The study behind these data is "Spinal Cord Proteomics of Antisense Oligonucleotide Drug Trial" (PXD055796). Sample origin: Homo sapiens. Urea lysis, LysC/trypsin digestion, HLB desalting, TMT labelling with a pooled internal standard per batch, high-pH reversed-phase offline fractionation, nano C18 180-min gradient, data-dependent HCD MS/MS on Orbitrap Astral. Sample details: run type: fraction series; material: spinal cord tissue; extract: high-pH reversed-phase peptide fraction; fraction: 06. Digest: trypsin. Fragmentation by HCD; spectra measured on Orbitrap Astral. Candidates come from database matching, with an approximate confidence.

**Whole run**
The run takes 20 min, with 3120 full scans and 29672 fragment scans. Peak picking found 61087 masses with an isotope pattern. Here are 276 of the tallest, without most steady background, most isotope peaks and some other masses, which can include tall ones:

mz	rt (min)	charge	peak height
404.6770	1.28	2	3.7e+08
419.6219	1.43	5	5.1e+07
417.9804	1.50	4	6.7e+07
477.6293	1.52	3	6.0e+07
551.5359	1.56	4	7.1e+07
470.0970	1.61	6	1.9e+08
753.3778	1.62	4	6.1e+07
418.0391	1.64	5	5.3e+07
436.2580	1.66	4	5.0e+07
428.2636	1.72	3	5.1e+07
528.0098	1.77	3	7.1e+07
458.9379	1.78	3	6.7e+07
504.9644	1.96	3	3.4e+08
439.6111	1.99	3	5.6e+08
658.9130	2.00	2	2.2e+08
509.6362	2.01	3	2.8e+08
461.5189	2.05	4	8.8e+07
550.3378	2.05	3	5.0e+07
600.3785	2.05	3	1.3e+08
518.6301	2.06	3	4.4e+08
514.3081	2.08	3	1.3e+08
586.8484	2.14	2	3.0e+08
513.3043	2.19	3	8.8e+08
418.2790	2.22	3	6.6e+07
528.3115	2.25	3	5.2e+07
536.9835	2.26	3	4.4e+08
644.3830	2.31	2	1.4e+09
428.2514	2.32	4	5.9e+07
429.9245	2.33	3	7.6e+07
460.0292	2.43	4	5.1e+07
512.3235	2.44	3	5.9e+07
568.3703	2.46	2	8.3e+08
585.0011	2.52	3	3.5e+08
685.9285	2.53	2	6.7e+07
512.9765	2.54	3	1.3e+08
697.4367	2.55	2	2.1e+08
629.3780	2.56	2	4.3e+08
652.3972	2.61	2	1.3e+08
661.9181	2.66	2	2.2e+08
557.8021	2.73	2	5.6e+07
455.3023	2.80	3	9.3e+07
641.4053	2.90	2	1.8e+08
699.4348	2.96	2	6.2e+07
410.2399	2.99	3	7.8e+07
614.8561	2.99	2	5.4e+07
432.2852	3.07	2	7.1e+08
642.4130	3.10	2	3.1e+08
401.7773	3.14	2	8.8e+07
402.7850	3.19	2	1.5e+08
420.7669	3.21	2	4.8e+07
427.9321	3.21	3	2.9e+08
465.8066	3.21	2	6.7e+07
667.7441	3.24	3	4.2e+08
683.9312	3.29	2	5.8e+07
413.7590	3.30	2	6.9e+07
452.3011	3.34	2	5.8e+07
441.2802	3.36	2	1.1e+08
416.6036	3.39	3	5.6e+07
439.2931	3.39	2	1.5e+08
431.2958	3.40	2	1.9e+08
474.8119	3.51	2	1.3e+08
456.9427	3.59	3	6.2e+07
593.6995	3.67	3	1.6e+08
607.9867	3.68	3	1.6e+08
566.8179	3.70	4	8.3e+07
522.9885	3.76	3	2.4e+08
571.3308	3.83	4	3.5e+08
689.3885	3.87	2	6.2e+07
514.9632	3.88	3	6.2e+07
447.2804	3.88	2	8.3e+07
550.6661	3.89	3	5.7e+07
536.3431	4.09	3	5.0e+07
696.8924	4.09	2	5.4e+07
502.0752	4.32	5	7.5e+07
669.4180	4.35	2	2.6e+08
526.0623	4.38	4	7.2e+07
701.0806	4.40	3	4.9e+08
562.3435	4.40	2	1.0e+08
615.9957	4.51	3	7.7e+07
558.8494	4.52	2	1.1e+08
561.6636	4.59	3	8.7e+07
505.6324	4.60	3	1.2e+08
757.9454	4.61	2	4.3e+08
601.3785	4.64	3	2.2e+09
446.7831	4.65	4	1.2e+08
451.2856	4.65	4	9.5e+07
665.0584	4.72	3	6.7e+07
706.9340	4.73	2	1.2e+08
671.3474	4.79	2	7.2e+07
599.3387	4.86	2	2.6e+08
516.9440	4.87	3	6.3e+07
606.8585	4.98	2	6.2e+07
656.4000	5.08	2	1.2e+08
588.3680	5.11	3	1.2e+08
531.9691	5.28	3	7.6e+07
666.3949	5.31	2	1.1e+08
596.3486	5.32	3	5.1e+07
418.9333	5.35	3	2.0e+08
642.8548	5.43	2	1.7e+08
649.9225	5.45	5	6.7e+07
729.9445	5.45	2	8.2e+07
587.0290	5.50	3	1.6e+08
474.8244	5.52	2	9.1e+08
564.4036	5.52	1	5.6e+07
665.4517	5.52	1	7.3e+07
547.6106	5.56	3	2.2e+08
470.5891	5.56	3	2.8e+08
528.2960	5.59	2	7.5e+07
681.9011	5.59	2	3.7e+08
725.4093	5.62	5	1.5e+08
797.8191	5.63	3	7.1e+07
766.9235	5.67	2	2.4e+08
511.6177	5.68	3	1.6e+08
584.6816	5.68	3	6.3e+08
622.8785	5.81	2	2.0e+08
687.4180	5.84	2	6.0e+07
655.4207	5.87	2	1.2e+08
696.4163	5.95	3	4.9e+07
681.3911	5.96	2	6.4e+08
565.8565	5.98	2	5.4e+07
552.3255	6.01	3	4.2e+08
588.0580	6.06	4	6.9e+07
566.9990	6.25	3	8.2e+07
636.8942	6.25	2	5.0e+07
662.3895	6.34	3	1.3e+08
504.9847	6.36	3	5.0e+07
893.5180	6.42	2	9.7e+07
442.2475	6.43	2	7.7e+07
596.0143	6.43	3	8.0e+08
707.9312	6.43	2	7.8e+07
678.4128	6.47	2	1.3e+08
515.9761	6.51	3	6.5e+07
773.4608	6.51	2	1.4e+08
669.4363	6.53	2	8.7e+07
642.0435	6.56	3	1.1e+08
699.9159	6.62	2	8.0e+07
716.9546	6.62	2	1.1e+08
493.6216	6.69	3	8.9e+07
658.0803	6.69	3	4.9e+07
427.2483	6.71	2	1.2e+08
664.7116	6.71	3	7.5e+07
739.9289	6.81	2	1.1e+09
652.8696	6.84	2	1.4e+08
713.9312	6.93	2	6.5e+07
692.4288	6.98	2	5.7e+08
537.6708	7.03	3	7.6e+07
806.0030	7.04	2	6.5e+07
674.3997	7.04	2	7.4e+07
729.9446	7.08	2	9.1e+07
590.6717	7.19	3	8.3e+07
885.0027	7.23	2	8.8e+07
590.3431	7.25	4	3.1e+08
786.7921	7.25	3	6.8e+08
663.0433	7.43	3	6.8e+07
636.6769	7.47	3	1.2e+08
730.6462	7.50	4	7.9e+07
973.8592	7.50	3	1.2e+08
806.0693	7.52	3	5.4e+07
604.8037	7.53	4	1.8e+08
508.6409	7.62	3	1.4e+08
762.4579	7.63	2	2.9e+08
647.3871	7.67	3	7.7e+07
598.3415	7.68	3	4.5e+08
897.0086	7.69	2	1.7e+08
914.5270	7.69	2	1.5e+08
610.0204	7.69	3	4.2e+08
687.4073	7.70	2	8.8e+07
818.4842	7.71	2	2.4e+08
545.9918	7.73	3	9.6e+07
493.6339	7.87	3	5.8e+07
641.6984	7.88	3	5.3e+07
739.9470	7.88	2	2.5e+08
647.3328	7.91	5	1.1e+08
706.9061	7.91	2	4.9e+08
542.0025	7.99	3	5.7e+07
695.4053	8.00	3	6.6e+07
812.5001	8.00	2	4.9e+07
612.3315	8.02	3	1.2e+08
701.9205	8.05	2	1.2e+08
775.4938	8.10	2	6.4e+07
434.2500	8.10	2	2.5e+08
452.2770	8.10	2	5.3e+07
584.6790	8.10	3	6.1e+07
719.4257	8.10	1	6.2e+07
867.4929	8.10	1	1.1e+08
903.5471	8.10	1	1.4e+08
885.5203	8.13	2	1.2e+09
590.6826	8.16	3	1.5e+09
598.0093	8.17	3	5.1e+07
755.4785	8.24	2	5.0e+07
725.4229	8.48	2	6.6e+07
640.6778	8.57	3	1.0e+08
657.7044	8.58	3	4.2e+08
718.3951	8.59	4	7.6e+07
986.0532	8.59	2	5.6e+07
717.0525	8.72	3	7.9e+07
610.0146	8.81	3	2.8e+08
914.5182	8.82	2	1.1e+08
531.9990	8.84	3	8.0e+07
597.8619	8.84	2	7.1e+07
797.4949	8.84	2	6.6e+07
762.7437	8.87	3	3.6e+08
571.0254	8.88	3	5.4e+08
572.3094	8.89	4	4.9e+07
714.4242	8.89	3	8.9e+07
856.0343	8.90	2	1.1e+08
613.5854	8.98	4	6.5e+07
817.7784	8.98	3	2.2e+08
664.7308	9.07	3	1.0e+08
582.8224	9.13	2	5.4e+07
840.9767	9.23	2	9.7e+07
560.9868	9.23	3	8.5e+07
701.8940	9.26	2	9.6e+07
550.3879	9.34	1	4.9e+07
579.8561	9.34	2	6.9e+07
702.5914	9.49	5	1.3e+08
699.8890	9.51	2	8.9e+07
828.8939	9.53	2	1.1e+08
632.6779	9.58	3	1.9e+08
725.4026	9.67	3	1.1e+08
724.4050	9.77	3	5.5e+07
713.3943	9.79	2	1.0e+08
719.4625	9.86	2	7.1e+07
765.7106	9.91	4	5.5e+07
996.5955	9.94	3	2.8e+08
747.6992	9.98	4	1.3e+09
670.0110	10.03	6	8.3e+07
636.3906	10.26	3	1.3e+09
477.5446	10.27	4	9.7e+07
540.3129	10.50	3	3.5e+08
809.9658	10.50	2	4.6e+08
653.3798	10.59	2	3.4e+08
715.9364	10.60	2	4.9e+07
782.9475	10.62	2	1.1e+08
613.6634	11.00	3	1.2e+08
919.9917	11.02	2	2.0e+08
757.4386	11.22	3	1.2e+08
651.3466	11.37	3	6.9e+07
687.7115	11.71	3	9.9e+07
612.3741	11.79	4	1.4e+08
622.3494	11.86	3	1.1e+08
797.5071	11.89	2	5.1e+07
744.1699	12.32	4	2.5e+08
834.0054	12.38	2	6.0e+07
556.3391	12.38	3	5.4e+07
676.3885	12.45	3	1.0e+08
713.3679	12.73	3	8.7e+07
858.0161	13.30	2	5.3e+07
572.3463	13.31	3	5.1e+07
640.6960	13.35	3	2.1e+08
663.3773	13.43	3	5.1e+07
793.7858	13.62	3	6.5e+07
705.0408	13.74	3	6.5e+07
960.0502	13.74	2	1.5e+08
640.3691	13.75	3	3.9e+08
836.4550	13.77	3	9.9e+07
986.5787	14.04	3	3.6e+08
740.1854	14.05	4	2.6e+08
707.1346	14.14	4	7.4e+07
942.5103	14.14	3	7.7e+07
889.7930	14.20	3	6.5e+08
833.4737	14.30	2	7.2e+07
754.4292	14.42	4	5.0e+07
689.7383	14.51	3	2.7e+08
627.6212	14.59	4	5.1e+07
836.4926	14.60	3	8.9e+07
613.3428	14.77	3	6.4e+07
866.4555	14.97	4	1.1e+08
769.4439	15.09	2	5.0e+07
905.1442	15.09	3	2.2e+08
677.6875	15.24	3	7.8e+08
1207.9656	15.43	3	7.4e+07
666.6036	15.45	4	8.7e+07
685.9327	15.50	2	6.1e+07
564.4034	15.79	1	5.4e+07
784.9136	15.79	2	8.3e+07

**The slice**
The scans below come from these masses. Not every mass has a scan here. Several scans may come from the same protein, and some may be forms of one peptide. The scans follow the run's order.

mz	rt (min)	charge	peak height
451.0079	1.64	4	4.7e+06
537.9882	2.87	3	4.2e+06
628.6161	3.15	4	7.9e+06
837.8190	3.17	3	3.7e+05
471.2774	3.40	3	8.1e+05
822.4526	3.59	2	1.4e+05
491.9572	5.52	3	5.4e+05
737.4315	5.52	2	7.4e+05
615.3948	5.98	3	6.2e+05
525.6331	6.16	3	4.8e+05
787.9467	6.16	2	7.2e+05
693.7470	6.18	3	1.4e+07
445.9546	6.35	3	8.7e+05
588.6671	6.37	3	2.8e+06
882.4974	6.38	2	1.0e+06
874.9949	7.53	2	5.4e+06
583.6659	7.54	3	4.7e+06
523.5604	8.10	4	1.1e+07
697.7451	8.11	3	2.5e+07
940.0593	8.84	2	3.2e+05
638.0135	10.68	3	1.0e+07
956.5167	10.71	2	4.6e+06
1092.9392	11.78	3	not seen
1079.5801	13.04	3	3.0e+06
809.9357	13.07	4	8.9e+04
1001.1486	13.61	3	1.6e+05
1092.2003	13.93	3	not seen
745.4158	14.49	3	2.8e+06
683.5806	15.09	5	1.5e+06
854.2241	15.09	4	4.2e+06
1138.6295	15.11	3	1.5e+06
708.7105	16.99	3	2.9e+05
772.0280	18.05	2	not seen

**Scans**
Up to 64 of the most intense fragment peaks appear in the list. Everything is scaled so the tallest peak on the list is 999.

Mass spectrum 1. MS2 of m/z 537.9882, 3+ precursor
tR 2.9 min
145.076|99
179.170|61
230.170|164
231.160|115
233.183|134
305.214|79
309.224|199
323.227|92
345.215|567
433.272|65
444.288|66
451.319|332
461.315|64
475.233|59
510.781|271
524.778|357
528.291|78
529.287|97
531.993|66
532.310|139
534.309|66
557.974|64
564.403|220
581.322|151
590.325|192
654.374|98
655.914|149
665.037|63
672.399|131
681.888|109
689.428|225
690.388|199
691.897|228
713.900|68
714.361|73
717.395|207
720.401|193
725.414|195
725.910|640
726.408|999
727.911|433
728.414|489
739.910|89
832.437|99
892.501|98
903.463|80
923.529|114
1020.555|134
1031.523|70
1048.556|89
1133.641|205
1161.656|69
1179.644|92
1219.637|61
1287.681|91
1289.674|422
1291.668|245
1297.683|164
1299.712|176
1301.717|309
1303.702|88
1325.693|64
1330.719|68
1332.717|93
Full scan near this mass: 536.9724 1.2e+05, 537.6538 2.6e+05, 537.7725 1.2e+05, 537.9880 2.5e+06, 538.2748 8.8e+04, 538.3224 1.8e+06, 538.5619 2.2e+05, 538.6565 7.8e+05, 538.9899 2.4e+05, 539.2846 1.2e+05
Identified fragments: 451.319 = y1 | 564.403 = y2 | 923.529 = y5 | 461.315 = b1 | 231.160 = b1++ | 689.428 = b3 | 345.215 = b3++ | 1048.556 = b6 | 524.778 = b6++ | 1161.656 = b7 | 581.322 = b7++ | 1133.641 = y7-H2O | 672.399 = b3-NH3 | 1031.523 = b6-NH3 | 1020.555 = a6 | 531.993 = prec-H2O+++ | 532.310 = prec-NH3+++ | 305.214 = tag ion
Call: (tmtpro)-RDLETEIK(tmtpro)
Match confidence: moderate
From: Nebulette (NEBL, O76041), if the peptide is right

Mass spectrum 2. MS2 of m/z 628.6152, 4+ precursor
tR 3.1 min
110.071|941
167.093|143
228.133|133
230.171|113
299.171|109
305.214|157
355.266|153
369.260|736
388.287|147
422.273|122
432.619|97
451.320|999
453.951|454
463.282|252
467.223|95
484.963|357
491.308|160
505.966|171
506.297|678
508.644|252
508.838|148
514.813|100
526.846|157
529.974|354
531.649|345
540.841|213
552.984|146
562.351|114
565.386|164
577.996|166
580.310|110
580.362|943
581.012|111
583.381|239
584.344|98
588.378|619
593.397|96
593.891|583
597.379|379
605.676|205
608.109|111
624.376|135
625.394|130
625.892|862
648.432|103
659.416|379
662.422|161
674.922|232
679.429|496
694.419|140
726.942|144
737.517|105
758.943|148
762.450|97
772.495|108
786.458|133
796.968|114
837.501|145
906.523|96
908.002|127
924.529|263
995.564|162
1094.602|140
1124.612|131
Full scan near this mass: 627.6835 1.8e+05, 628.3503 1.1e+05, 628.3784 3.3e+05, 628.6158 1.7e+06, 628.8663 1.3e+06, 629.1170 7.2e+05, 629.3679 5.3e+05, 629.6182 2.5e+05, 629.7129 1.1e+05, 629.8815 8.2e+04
Identified fragments: 451.320 = y1 | 580.362 = y2 | 679.429 = y3 | 837.501 = y5 | 924.529 = y6 | 995.564 = y7 | 1124.612 = y8 | 737.517 = b1 | 369.260 = b1++ | 491.308 = b3++ | 540.841 = b4++ | 597.379 = b5++ | 625.892 = b6++ | 694.419 = b7++ | 463.282 = b7+++ | 758.943 = b8++ | 506.297 = b8+++ | 529.974 = b9+++ | 577.996 = b11+++ | 562.351 = y2-H2O | 906.523 = y6-H2O | 588.378 = b5-H2O++ | 908.002 = b12-H2O++ | 110.071 = Imm-H | 305.214 = tag ion
Call: (tmtpro)-K(tmtpro)PM(ox)VLGHEASGTVEK(tmtpro)
Match confidence: very high
From: Sorbitol dehydrogenase (SORD, Q00796)

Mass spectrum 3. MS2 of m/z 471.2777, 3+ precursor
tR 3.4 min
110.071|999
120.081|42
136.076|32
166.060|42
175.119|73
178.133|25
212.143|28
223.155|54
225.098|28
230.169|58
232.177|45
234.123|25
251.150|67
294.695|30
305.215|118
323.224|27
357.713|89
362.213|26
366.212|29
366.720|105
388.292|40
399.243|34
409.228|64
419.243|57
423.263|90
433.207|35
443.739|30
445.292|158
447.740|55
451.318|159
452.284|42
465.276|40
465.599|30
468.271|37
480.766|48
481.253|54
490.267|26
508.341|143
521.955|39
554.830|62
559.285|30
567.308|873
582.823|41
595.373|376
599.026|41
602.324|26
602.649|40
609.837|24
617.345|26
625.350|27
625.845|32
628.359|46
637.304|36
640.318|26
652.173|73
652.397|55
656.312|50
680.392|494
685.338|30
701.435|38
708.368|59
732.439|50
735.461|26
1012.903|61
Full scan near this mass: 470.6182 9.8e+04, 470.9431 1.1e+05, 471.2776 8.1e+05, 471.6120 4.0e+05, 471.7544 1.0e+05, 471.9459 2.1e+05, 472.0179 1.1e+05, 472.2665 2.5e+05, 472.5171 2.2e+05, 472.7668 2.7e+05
Identified fragments: 451.318 = y1 | 508.341 = y2 | 595.373 = y3 | 732.439 = y4 | 366.720 = y4++ | 423.263 = y5++ | 480.766 = y6++ | 452.284 = b1 | 567.308 = b2 | 680.392 = b3 | 409.228 = b4++ | 481.253 = b6++ | 357.713 = y4-H2O++ | 443.739 = b5-H2O++ | 652.397 = a3 | 465.276 = prec-H2O+++ | 465.599 = prec-NH3+++ | 223.155 = int. LH-CO | 225.098 = int. HS | 251.150 = int. LH | 110.071 = Imm-H | 120.081 = Imm-F | 305.215 = tag ion
Call: (tmtpro)-FDLHSGK(tmtpro)
Match confidence: very high
From: Endoplasmic reticulum resident protein 44 (ERP44, Q9BS26)

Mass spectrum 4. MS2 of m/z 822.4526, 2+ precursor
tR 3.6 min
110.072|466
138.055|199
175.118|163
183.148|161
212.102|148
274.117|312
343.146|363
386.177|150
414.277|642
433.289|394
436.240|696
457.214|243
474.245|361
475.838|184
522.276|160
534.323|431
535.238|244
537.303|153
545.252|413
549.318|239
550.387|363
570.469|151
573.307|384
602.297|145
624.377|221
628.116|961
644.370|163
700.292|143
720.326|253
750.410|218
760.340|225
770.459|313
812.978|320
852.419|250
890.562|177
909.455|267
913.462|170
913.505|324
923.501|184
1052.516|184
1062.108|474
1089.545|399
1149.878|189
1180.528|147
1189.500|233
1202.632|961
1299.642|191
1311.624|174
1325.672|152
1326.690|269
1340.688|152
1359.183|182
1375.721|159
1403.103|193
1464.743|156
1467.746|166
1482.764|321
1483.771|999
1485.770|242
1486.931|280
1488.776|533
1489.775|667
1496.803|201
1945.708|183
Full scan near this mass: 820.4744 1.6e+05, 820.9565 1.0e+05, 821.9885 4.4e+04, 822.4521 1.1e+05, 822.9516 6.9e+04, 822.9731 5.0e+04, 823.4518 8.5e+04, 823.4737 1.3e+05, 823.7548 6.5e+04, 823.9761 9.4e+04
Identified fragments: 175.118 = y1 | 474.245 = y4 | 573.307 = y5 | 1089.545 = y10 | 1202.632 = y11 | 386.177 = y3-NH3 | 457.214 = y4-NH3 | 414.277 = a1 | 110.072 = Imm-H
Call: (tmtpro)-HLGVC(cam)ISVANNR
Match confidence: low
Lower-ranked matches: (tmtpro)-HIGVC(cam)ISVANNR [very low]
From: Heterogeneous nuclear ribonucleoprotein R (HNRNPR, O43390) (or a close relative)

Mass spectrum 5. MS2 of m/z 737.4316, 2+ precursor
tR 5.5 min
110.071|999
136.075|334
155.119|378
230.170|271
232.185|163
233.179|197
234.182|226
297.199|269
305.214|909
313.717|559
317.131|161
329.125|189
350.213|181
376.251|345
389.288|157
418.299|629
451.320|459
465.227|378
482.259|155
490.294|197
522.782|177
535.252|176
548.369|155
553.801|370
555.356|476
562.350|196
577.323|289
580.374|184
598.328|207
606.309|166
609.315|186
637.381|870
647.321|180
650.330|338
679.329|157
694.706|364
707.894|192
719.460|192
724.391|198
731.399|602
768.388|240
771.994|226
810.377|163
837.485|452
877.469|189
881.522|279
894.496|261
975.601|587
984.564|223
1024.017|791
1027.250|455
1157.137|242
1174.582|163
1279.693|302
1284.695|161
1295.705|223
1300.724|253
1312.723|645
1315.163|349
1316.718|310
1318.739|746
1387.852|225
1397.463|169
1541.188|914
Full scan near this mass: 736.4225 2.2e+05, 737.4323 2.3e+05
Identified fragments: 451.320 = y1 | 637.381 = y3 | 984.564 = y6 | 376.251 = b1 | 490.294 = b2 | 577.323 = b3 | 724.391 = b4 | 837.485 = b5 | 894.496 = b6 | 562.350 = y2-H2O | 877.469 = b6-NH3 | 305.214 = tag ion
Call: (tmtpro)-ANSFLGEK(tmtpro)
Match confidence: very high
From: Complement C4-A (C4A, P0C0L4)

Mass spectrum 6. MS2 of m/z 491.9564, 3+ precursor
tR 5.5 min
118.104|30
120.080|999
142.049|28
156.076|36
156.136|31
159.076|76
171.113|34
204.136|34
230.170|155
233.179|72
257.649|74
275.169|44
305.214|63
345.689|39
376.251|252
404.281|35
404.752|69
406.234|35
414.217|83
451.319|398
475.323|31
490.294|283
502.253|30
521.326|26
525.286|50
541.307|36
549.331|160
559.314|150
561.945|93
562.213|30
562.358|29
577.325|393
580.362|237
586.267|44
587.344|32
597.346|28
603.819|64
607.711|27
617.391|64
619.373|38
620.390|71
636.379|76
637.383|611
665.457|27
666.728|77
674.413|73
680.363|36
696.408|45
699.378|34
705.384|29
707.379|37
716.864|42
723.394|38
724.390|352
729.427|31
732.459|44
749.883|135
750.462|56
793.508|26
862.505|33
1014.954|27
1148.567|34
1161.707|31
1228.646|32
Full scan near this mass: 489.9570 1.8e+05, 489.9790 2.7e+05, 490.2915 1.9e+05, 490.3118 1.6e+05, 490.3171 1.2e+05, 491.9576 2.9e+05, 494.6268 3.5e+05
Same neutral mass as scan 5, at another charge and at about the same time. The peaks in common include that scan's b1, b2, b3, b4, y1 and y3.
Identified fragments: 451.319 = y1 | 580.362 = y2 | 637.383 = y3 | 750.462 = y4 | 376.251 = b1 | 490.294 = b2 | 577.325 = b3 | 724.390 = b4 | 619.373 = y3-H2O | 732.459 = y4-H2O | 559.314 = b3-H2O | 549.331 = a3 | 171.113 = int. LG | 120.080 = Imm-F | 305.214 = tag ion
Call: (tmtpro)-ANSFLGEK(tmtpro)
Match confidence: very high
From: Complement C4-A (C4A, P0C0L4)

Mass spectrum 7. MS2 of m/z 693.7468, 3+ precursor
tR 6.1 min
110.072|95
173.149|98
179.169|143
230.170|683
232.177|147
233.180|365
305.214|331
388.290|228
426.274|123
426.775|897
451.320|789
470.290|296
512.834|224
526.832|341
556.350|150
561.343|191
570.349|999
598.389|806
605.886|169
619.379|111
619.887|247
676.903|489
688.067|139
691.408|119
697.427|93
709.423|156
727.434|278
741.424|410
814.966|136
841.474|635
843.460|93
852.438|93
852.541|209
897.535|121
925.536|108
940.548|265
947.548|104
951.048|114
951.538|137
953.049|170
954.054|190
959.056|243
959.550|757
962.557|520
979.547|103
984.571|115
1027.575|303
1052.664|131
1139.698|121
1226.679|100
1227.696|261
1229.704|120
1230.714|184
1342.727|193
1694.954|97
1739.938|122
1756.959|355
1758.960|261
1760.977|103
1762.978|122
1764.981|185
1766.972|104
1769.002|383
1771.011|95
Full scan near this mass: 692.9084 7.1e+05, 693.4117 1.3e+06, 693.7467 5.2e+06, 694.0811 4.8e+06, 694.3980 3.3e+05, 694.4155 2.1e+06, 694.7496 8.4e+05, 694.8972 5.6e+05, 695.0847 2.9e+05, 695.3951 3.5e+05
Identified fragments: 451.320 = y1 | 598.389 = y2 | 727.434 = y3 | 841.474 = y4 | 940.548 = y5 | 1027.575 = y6 | 1227.696 = y8 | 1342.727 = y9 | 852.541 = b2 | 426.775 = b2++ | 470.290 = b3++ | 1052.664 = b4 | 526.832 = b4++ | 1139.698 = b5 | 570.349 = b5++ | 619.887 = b6++ | 676.903 = b7++ | 741.424 = b8++ | 814.966 = b9++ | 709.423 = y3-H2O | 561.343 = b5-H2O++ | 688.067 = prec-NH3+++ | 305.214 = tag ion
Call: (tmtpro)-K(tmtpro)DSLSVNEFK(tmtpro)
Match confidence: very high
From: Protein S100-A13 (S100A13, Q99584)

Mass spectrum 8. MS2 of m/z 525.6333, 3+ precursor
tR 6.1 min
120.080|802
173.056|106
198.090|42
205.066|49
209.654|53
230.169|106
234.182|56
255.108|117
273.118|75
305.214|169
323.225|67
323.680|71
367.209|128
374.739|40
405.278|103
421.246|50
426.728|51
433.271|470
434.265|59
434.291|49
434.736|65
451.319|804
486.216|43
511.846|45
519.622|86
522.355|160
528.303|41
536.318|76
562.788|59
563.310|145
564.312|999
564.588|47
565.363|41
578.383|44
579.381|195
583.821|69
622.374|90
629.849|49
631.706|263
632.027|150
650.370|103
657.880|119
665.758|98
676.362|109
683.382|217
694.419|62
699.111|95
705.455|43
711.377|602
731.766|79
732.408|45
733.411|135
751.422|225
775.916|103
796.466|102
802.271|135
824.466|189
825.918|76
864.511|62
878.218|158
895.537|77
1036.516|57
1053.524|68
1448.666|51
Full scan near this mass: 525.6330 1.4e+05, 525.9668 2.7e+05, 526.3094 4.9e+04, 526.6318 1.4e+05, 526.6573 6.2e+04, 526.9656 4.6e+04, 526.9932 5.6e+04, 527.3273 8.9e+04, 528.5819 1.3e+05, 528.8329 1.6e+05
Identified fragments: 451.319 = y1 | 522.355 = y2 | 579.381 = y3 | 751.422 = y5 | 864.511 = y6 | 433.271 = b1 | 564.312 = b2 | 711.377 = b3 | 824.466 = b4 | 1053.524 = b7 | 434.291 = y1-NH3 | 733.411 = y5-H2O | 367.209 = y5-H2O++ | 1036.516 = b7-NH3 | 405.278 = a1 | 536.318 = a2 | 683.382 = a3 | 796.466 = a4 | 519.622 = prec-H2O+++ | 173.056 = int. GD | 120.080 = Imm-F | 305.214 = tag ion
Call: (tmtpro)-QMFIGDGAK(tmtpro)
Match confidence: very high
From: 26S proteasome regulatory subunit 6A (PSMC3, P17980)

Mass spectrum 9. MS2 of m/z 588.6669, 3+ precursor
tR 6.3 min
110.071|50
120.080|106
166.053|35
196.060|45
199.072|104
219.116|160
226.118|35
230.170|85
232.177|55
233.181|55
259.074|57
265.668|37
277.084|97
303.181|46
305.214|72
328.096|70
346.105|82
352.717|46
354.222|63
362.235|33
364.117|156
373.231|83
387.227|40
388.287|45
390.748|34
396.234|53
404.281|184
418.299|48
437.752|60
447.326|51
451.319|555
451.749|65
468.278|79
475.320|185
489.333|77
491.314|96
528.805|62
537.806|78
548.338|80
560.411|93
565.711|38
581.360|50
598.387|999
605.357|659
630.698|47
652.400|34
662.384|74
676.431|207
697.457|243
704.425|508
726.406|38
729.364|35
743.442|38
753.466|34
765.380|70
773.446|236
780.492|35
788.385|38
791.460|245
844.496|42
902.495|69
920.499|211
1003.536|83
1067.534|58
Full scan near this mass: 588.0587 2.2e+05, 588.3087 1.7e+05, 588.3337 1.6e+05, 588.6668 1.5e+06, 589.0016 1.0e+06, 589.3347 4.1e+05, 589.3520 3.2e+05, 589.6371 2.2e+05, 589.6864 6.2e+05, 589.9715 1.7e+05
Identified fragments: 451.319 = y1 | 598.387 = y2 | 697.457 = y3 | 844.496 = y4 | 404.281 = b1 | 491.314 = b2 | 548.338 = b3 | 605.357 = b4 | 704.425 = b5 | 791.460 = b6 | 920.499 = b7 | 1067.534 = b8 | 581.360 = y2-NH3 | 780.492 = y4-CH4SO | 773.446 = b6-H2O | 902.495 = b7-H2O | 1003.536 = b8-CH4SO | 676.431 = a5 | 259.074 = int. EM(ox)-H2O | 277.084 = int. EM(ox) | 346.105 = int. SEM(ox)-H2O | 364.117 = int. SEM(ox) | 120.080 = Imm-F | 305.214 = tag ion
Call: (tmtpro)-VSGGVSEM(ox)VFK(tmtpro)
Match confidence: very high
From: Receptor-type tyrosine-protein phosphatase zeta (PTPRZ1, P23471)

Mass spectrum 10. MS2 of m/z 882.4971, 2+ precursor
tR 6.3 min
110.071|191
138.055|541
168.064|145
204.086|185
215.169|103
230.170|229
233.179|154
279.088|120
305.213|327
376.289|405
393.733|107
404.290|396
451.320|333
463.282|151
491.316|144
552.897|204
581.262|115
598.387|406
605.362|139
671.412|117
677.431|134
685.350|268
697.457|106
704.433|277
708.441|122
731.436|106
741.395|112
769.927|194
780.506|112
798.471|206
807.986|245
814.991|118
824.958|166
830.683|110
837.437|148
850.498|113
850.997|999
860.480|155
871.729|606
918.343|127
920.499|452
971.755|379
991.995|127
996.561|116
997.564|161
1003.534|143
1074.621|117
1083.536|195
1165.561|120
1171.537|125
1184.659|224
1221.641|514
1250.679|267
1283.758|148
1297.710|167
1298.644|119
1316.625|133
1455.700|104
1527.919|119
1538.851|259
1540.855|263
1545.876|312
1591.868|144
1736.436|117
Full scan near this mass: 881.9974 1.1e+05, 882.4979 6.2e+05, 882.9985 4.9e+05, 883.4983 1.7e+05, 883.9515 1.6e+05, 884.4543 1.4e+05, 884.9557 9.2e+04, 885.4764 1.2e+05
Same neutral mass as scan 9, in a different charge state and at about the same time. The peaks in common include scan 9's b1, b2, b4, b5, b7, y1, y2 and y3.
Identified fragments: 451.320 = y1 | 598.387 = y2 | 697.457 = y3 | 404.290 = b1 | 491.316 = b2 | 605.362 = b4 | 704.433 = b5 | 920.499 = b7 | 1003.534 = b8-CH4SO | 376.289 = a1 | 850.498 = prec-CH4SO++ | 305.213 = tag ion
Call: (tmtpro)-VSGGVSEM(ox)VFK(tmtpro)
Match confidence: very high
From: Receptor-type tyrosine-protein phosphatase zeta (PTPRZ1, P23471)

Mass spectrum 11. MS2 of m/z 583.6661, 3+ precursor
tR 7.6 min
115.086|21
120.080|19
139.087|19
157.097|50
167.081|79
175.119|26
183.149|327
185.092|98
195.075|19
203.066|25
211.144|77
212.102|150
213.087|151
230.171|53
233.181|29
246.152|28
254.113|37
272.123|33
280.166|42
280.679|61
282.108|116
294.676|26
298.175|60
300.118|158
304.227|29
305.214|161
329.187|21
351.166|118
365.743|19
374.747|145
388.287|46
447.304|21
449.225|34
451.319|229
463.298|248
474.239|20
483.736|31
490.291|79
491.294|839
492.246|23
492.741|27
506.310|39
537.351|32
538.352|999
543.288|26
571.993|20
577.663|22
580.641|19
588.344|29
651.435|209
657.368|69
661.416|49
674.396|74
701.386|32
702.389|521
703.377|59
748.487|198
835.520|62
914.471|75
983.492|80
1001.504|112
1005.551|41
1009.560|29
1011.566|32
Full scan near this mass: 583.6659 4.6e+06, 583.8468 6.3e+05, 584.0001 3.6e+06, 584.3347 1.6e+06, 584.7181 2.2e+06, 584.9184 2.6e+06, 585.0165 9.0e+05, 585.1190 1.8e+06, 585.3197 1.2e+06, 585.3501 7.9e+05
Identified fragments: 451.319 = y1 | 538.352 = y2 | 651.435 = y3 | 748.487 = y4 | 374.747 = y4++ | 835.520 = y5 | 491.294 = b1 | 588.344 = b2 | 702.389 = b3 | 914.471 = b5 | 1001.504 = b6 | 365.743 = y4-H2O++ | 983.492 = b6-H2O | 463.298 = a1 | 674.396 = a3 | 577.663 = prec-H2O+++ | 157.097 = int. SP-CO | 167.081 = int. SP-H2O | 183.149 = int. PI-CO | 185.092 = int. SP | 203.066 = int. DS | 211.144 = int. PI | 212.102 = int. PN | 213.087 = int. PD | 280.166 = int. SPI-H2O | 282.108 = int. PDS-H2O | 298.175 = int. SPI | 300.118 = int. PDS | 305.214 = tag ion
Call: (tmtpro)-WPNPDSPISK(tmtpro)
Match confidence: very high
From: Receptor-type tyrosine-protein phosphatase zeta (PTPRZ1, P23471)

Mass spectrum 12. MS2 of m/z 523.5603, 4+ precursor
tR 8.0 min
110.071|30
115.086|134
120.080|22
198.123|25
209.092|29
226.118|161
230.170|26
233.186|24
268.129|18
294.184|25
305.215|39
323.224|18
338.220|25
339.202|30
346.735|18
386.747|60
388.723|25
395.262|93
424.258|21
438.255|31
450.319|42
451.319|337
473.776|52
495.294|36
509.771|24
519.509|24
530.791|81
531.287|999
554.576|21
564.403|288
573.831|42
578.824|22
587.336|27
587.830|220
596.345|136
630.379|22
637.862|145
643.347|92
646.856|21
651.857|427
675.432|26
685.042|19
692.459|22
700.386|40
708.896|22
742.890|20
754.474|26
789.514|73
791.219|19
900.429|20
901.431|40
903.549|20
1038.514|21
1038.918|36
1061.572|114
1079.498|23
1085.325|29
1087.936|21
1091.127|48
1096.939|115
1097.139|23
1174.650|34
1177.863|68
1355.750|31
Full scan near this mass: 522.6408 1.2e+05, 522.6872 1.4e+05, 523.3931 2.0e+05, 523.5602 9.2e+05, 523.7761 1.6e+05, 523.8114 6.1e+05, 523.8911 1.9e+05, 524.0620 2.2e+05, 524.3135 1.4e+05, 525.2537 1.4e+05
Identified fragments: 451.319 = y1 | 564.403 = y2 | 692.459 = y3 | 346.735 = y3++ | 789.514 = y4 | 395.262 = y4++ | 388.723 = b3++ | 438.255 = b4++ | 473.776 = b5++ | 1061.572 = b6 | 531.287 = b6++ | 1174.650 = b7 | 587.830 = b7++ | 651.857 = b8++ | 700.386 = b9++ | 675.432 = y3-NH3 | 338.220 = y3-NH3++ | 386.747 = y4-NH3++ | 578.824 = b7-H2O++ | 643.347 = b8-NH3++ | 198.123 = int. QP-CO | 226.118 = int. QP | 339.202 = int. LQP | 305.215 = tag ion
Call: (tmtpro)-RWEVADLQPQLK(tmtpro)
Match confidence: very high
From: Cytochrome b-c1 complex subunit 2, mitochondrial (UQCRC2, P22695)

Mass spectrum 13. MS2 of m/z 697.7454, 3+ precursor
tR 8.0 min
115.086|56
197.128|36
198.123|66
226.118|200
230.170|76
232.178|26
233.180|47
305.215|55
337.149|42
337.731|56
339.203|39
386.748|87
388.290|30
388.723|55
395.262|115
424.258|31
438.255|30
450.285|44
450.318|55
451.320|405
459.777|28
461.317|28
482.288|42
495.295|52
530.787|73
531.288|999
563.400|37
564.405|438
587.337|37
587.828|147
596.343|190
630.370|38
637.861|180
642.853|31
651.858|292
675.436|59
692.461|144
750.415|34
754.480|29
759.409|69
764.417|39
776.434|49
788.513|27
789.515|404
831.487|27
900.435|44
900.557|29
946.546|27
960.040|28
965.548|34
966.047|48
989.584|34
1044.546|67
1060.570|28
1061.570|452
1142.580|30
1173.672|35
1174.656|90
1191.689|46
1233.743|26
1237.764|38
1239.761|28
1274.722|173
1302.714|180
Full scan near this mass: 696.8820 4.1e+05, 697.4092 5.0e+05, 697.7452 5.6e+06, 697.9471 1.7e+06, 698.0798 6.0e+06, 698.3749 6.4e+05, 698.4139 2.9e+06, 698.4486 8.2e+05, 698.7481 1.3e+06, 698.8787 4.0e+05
Same neutral mass as scan 12, at another charge and at about the same time. Shared peaks include scan 12's b7, b7++, b8++, y1, y2, y3, y4 and y4++.
Identified fragments: 451.320 = y1 | 564.405 = y2 | 692.461 = y3 | 789.515 = y4 | 395.262 = y4++ | 461.317 = b1 | 776.434 = b3 | 388.723 = b3++ | 438.255 = b4++ | 946.546 = b5 | 1061.570 = b6 | 531.288 = b6++ | 1174.656 = b7 | 587.828 = b7++ | 1302.714 = b8 | 651.858 = b8++ | 764.417 = b10++ | 675.436 = y3-NH3 | 386.748 = y4-NH3++ | 630.370 = b2-NH3 | 759.409 = b3-NH3 | 1044.546 = b6-NH3 | 642.853 = b8-H2O++ | 1274.722 = a8 | 198.123 = int. QP-CO | 226.118 = int. QP | 339.203 = int. LQP | 305.215 = tag ion
Call: (tmtpro)-RWEVADLQPQLK(tmtpro)
Match confidence: very high
From: Cytochrome b-c1 complex subunit 2, mitochondrial (UQCRC2, P22695)

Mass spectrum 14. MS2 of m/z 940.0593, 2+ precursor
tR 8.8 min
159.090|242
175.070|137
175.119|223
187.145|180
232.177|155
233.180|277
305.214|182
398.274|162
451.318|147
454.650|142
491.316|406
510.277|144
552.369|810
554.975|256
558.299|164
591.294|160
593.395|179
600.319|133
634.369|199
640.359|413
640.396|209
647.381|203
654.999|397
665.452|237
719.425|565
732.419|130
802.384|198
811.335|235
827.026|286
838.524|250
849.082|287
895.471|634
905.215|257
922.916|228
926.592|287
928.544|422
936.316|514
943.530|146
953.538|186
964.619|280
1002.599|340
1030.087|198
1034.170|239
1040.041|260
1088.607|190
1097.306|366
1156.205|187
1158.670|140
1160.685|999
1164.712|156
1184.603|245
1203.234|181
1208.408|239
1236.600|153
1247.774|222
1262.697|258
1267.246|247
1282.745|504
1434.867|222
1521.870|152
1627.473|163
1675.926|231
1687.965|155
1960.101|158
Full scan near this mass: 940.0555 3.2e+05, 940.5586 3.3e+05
Identified fragments: 175.119 = y1 | 1160.685 = y11 | 491.316 = b2 | 719.425 = b4 | 953.538 = b6 | 838.524 = y8-NH3 | 1687.965 = b14-NH3 | 305.214 = tag ion
Call: (tmtpro)-VSLDPHAQVAVGILR
Match confidence: high
From: Glycogen debranching enzyme (AGL, P35573)

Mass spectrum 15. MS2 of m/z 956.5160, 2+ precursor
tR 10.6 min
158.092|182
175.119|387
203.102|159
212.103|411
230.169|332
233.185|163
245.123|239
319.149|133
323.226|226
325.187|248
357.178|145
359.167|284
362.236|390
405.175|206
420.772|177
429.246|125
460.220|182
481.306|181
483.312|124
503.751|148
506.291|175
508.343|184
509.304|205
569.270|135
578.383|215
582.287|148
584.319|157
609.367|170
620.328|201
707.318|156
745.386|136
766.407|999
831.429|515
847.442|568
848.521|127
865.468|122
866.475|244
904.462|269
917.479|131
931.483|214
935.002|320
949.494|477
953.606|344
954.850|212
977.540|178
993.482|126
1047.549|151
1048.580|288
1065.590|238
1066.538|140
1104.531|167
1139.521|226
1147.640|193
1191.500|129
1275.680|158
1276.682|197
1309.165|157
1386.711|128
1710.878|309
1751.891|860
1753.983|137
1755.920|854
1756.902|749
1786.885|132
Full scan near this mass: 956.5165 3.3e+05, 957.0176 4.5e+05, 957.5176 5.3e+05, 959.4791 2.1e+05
Identified fragments: 175.119 = y1 | 847.442 = y7 | 1047.549 = y9 | 1275.680 = y11 | 362.236 = b1 | 509.304 = b2 | 766.407 = b4 | 865.468 = b5 | 1065.590 = b7 | 1276.682 = b9 | 158.092 = y1-NH3 | 245.123 = y2-NH3 | 359.167 = y3-NH3 | 1386.711 = y12-NH3 | 620.328 = b3-NH3 | 481.306 = a2 | 609.367 = a3 | 325.187 = int. PNI | 357.178 = int. QEV | 405.175 = int. FQE
Call: (tmtpro)-GFQEVVTPNIFNSR
Match confidence: very high
From: Threonine--tRNA ligase 1, cytoplasmic (TARS1, P26639)

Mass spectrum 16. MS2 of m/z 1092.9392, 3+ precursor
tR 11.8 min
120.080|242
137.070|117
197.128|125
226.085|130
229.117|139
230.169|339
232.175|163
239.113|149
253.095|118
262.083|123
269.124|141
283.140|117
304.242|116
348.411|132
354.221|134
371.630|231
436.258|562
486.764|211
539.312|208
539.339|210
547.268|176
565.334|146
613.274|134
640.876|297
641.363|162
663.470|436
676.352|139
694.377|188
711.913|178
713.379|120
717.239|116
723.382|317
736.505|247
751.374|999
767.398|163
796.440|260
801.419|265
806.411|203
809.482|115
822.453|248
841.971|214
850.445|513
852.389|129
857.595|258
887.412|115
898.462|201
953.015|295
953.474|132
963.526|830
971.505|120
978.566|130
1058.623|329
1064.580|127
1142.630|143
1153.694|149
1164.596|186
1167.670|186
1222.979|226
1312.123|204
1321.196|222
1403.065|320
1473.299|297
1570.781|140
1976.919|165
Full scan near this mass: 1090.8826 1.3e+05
Identified fragments: 663.470 = y3 | 1142.630 = y17++ | 436.258 = b1 | 120.080 = Imm-F
Call: (tmtpro)-MANVLC(cam)NRARLVSYLPGFC(cam)SLVK(tmtpro)
Match confidence: low
From: Cobalamin trafficking protein CblD (MMADHC, Q9H3L0), if the peptide is right

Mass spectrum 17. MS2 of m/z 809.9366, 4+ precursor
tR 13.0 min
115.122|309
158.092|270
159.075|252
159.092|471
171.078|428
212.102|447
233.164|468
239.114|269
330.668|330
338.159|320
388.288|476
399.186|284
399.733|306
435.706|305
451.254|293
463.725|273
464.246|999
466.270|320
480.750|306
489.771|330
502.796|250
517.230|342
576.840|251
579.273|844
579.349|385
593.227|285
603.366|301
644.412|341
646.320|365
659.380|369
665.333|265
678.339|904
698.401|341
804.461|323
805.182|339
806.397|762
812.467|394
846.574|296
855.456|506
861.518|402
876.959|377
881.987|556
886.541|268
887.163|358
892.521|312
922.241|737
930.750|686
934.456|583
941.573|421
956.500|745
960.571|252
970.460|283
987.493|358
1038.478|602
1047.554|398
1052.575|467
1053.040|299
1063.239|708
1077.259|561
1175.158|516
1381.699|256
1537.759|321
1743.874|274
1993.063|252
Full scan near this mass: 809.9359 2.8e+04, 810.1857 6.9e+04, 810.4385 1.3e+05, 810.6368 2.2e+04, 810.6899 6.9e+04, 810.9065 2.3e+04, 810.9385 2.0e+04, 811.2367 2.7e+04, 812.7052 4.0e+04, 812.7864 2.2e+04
Identified fragments: 464.246 = y4 | 579.273 = y5 | 678.339 = y6 | 806.397 = y7 | 934.456 = y8 | 1047.554 = y9 | 1175.158 = y17++ | 646.320 = b5 | 987.493 = b8 | 158.092 = y1-NH3 | 330.668 = y6-H2O++ | 970.460 = b8-NH3 | 233.164 = a2 | 861.518 = int. K(tmtpro)WEL | 159.092 = Imm-W
Call: FLEQQNQVLQTK(tmtpro)WELLQQVDTSTR
Match confidence: high
From: Keratin, type II cytoskeletal 1 (KRT1, P04264) (or a close relative), a common contaminant

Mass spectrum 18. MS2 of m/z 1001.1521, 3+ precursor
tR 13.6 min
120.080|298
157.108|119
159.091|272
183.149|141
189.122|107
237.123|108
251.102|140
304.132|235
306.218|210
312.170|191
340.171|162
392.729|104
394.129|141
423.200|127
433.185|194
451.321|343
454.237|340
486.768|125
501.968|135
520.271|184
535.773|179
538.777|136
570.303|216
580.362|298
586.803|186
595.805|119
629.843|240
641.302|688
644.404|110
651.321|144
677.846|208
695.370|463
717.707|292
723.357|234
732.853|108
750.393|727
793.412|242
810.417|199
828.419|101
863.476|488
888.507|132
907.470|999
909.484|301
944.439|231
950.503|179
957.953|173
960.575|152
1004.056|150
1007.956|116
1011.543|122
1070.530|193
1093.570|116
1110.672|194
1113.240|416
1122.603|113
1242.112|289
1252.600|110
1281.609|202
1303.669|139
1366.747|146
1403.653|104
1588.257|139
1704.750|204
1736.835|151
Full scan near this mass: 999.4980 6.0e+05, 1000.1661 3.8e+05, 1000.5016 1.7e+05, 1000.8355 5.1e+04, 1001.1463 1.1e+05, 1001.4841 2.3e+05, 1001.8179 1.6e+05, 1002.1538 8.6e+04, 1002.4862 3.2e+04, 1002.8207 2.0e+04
Identified fragments: 451.321 = y1 | 580.362 = y2 | 810.417 = y4 | 907.470 = y5 | 454.237 = y5++ | 1070.530 = y6 | 535.773 = y6++ | 651.321 = b2 | 750.393 = b3 | 863.476 = b4 | 950.503 = b5 | 1281.609 = b8 | 159.091 = Imm-W
Call: (tmtpro)-WC(cam)VLSGNC(cam)ISYWTYPDDEK(tmtpro)
Match confidence: very high
From: Anillin (ANLN, Q9NQW6)

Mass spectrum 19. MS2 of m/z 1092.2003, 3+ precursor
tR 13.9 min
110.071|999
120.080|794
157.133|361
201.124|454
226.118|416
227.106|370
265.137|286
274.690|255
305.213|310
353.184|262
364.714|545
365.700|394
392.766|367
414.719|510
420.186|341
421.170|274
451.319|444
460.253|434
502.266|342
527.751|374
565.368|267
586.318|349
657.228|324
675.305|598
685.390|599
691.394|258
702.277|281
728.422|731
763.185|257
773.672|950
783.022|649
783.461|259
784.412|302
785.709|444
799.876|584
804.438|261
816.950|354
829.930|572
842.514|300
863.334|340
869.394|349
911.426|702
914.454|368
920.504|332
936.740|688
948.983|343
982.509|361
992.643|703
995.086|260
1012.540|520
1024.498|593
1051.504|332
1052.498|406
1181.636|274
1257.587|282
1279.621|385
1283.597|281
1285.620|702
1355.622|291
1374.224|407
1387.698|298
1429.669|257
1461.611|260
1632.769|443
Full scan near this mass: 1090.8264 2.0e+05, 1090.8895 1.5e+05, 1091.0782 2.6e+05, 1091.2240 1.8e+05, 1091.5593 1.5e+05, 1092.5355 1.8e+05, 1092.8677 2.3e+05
Identified fragments: 451.319 = y1 | 565.368 = y2 | 728.422 = y3 | 364.714 = y3++ | 869.394 = b4 | 1632.769 = b11 | 1051.504 = b6-H2O | 305.213 = tag ion | 1052.498 = b6-H2O 13C
Call: (tmtpro)-MC(cam)SWSLDM(ox)LSTPQESMELVYNK(tmtpro) with an M+1 precursor
Match confidence: very low
Lower-ranked matches: (tmtpro)-MC(cam)SWSLDMLSTPQESM(ox)ELVYNK(tmtpro) with an M+1 precursor [very low]
From: Cytoplasmic dynein 1 intermediate chain 1 (DYNC1I1, O14576), if the peptide is right

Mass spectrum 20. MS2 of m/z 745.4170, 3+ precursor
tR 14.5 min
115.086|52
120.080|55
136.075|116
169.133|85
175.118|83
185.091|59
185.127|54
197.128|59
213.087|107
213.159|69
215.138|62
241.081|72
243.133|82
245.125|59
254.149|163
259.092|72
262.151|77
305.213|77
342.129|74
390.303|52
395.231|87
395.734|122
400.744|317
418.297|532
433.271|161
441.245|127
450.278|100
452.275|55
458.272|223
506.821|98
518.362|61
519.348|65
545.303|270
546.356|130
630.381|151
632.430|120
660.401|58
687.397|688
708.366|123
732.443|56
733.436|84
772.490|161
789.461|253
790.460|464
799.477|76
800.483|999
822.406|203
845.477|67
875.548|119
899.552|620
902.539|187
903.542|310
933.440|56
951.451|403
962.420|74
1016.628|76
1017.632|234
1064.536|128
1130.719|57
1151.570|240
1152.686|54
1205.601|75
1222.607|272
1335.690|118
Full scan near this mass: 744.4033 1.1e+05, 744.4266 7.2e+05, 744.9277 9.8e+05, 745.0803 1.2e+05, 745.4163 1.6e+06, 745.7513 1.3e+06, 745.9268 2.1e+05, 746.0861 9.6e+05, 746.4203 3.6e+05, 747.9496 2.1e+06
Identified fragments: 175.118 = y1 | 262.151 = y2 | 458.272 = y4 | 545.303 = y5 | 708.366 = y6 | 822.406 = y7 | 951.451 = y8 | 1064.536 = y9 | 1151.570 = y10 | 1222.607 = y11 | 1335.690 = y12 | 418.297 = b1 | 630.381 = b3 | 687.397 = b4 | 800.483 = b5 | 899.552 = b6 | 245.125 = y2-NH3 | 441.245 = y4-NH3 | 933.440 = y8-H2O | 1152.686 = b9-H2O | 390.303 = a1 | 772.490 = a5 | 169.133 = int. PV-CO | 185.091 = int. SP | 185.127 = int. IA | 197.128 = int. PV | 213.087 = int. PN(deam) | 213.159 = int. LV | 215.138 = int. LE-CO | 243.133 = int. LE | 136.075 = Imm-Y | 305.213 = tag ion
Call: (tmtpro)-LPN(deam)GLVIASLENYSPVSR
Match confidence: very high
From: Cytochrome b-c1 complex subunit 2, mitochondrial (UQCRC2, P22695)

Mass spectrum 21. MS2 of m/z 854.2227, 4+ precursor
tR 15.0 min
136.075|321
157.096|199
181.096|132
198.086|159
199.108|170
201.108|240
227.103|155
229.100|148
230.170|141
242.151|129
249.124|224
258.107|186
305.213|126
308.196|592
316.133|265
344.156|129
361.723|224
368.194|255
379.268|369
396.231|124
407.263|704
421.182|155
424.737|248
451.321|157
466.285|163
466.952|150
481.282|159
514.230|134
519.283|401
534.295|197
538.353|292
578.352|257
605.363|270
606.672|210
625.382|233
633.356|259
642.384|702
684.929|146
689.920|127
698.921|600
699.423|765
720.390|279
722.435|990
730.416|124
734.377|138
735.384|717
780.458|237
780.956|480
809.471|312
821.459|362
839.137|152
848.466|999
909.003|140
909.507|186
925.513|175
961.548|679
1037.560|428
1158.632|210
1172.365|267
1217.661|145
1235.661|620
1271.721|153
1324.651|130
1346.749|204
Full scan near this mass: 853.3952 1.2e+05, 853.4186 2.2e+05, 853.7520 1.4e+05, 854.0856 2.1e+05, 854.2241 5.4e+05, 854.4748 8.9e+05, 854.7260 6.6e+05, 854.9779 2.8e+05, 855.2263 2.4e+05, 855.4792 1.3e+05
Identified fragments: 451.321 = y1 | 538.353 = y2 | 625.382 = y3 | 722.435 = y4 | 361.723 = y4++ | 809.471 = y5 | 1037.560 = y7 | 519.283 = y7++ | 1235.661 = y9 | 821.459 = y13++ | 735.384 = b4 | 848.466 = b5 | 961.548 = b6 | 1346.749 = b10 | 396.231 = y5-H2O++ | 1217.661 = y9-H2O | 925.513 = y15-H2O++ | 1158.632 = b8-H2O | 1271.721 = b9-H2O | 308.196 = int. PPL | 316.133 = int. PMS | 407.263 = int. PPLV | 514.230 = int. PTPMS | 534.295 = int. PEPPL | 605.363 = int. PPLVPT | 633.356 = int. PEPPLV | 305.213 = tag ion
Call: (tmtpro)-ETEALLQSIGISPEPPLVPTPMSPSSK(tmtpro)
Match confidence: high
From: a variant or close relative of Cytoplasmic dynein 1 intermediate chain 1 (DYNC1I1, O14576)

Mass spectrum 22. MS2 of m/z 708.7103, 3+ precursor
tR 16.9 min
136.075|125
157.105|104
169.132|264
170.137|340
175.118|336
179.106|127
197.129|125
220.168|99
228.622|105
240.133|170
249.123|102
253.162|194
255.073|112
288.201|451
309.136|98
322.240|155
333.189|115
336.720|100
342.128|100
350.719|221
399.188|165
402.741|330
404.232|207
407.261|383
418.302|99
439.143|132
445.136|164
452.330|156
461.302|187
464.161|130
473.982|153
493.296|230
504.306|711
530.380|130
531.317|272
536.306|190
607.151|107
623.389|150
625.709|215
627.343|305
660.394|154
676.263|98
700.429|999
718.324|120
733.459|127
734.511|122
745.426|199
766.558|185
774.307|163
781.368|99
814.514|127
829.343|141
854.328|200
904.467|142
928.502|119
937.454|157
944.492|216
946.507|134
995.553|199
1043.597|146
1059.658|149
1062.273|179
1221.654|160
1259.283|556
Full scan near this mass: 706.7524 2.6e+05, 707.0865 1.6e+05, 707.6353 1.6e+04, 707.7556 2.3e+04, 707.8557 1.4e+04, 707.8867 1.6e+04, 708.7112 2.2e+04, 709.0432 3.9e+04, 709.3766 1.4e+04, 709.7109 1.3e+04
Identified fragments: 175.118 = y1 | 288.201 = y2 | 904.467 = y7 | 504.306 = b2 | 700.429 = b4 | 439.143 = int. FMC(cam)
Call: (tmtpro)-AQPVIEFMC(cam)EVLDIR
Match confidence: high
From: Protein argonaute-1 (AGO1, Q9UL18)

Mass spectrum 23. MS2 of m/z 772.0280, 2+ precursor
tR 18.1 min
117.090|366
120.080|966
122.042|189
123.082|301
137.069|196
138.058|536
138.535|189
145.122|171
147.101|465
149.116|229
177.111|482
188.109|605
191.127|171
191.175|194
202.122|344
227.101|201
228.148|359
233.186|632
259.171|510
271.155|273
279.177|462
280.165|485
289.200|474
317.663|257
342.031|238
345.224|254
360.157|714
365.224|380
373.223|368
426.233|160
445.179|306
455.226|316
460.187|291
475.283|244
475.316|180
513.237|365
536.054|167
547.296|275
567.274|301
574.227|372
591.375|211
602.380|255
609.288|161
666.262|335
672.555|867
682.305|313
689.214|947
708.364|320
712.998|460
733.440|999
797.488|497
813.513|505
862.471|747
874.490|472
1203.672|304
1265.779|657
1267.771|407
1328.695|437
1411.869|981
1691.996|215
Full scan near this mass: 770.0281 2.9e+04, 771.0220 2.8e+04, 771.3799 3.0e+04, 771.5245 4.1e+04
Identified fragments: -
Call: not identified

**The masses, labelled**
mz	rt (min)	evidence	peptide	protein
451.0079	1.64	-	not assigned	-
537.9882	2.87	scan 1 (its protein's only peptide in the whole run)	(tmtpro)-RDLETEIK(tmtpro) (uncertain)	NEBL, if the peptide is right (rests on one peptide)
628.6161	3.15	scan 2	(tmtpro)-K(tmtpro)PM(ox)VLGHEASGTVEK(tmtpro)	SORD
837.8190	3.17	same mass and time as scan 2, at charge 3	(tmtpro)-K(tmtpro)PM(ox)VLGHEASGTVEK(tmtpro)	SORD
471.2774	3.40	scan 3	(tmtpro)-FDLHSGK(tmtpro)	ERP44
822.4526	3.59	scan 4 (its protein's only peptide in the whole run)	(tmtpro)-HLGVC(cam)ISVANNR (I or L uncertain)	HNRNPR (or a close relative) (rests on one peptide)
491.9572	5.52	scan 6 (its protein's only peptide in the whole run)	(tmtpro)-ANSFLGEK(tmtpro)	C4A (rests on one peptide)
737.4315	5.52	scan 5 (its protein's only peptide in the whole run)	(tmtpro)-ANSFLGEK(tmtpro)	C4A (rests on one peptide)
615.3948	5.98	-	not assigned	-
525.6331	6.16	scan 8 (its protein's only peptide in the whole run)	(tmtpro)-QMFIGDGAK(tmtpro)	PSMC3 (rests on one peptide)
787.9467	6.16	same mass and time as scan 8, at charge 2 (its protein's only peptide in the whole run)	(tmtpro)-QMFIGDGAK(tmtpro)	PSMC3 (rests on one peptide)
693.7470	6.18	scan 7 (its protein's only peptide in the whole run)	(tmtpro)-K(tmtpro)DSLSVNEFK(tmtpro)	S100A13 (rests on one peptide)
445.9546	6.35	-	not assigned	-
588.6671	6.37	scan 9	(tmtpro)-VSGGVSEM(ox)VFK(tmtpro)	PTPRZ1
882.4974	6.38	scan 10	(tmtpro)-VSGGVSEM(ox)VFK(tmtpro)	PTPRZ1
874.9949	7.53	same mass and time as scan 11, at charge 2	(tmtpro)-WPNPDSPISK(tmtpro)	PTPRZ1
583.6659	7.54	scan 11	(tmtpro)-WPNPDSPISK(tmtpro)	PTPRZ1
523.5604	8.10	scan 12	(tmtpro)-RWEVADLQPQLK(tmtpro)	UQCRC2
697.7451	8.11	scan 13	(tmtpro)-RWEVADLQPQLK(tmtpro)	UQCRC2
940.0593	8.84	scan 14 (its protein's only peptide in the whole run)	(tmtpro)-VSLDPHAQVAVGILR	AGL (rests on one peptide)
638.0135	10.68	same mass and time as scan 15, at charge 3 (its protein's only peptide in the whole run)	(tmtpro)-GFQEVVTPNIFNSR	TARS1 (rests on one peptide)
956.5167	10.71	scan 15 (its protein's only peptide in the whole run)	(tmtpro)-GFQEVVTPNIFNSR	TARS1 (rests on one peptide)
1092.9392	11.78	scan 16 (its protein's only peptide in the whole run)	(tmtpro)-MANVLC(cam)NRARLVSYLPGFC(cam)SLVK(tmtpro) (only a guess)	MMADHC, if the peptide is right (rests on one peptide)
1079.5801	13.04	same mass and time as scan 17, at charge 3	FLEQQNQVLQTK(tmtpro)WELLQQVDTSTR	KRT1 (or a close relative), a contaminant
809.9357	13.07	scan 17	FLEQQNQVLQTK(tmtpro)WELLQQVDTSTR	KRT1 (or a close relative), a contaminant
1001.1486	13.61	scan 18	(tmtpro)-WC(cam)VLSGNC(cam)ISYWTYPDDEK(tmtpro)	ANLN
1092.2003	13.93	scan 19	(tmtpro)-MC(cam)SWSLDM(ox)LSTPQESMELVYNK(tmtpro) with an M+1 precursor (only a guess)	DYNC1I1, if the peptide is right
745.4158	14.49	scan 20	(tmtpro)-LPN(deam)GLVIASLENYSPVSR	UQCRC2
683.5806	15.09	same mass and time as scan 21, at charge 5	(tmtpro)-ETEALLQSIGISPEPPLVPTPMSPSSK(tmtpro)	a variant or close relative of DYNC1I1
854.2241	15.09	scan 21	(tmtpro)-ETEALLQSIGISPEPPLVPTPMSPSSK(tmtpro)	a variant or close relative of DYNC1I1
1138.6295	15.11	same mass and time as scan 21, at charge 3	(tmtpro)-ETEALLQSIGISPEPPLVPTPMSPSSK(tmtpro)	a variant or close relative of DYNC1I1
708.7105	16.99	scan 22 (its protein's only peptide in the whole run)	(tmtpro)-AQPVIEFMC(cam)EVLDIR	AGO1 (rests on one peptide)
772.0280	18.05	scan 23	not assigned	-

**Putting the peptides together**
- Scans 9, 10 and 11: 2 peptides of Receptor-type tyrosine-protein phosphatase zeta (PTPRZ1, P23471). These scans cover residues 112-122 and 2191-2200 of its 2315 residues.
- Scans 12, 13 and 20: 2 peptides of Cytochrome b-c1 complex subunit 2, mitochondrial (UQCRC2, P22695). These scans cover residues 43-60 and 148-159 of its 453 residues.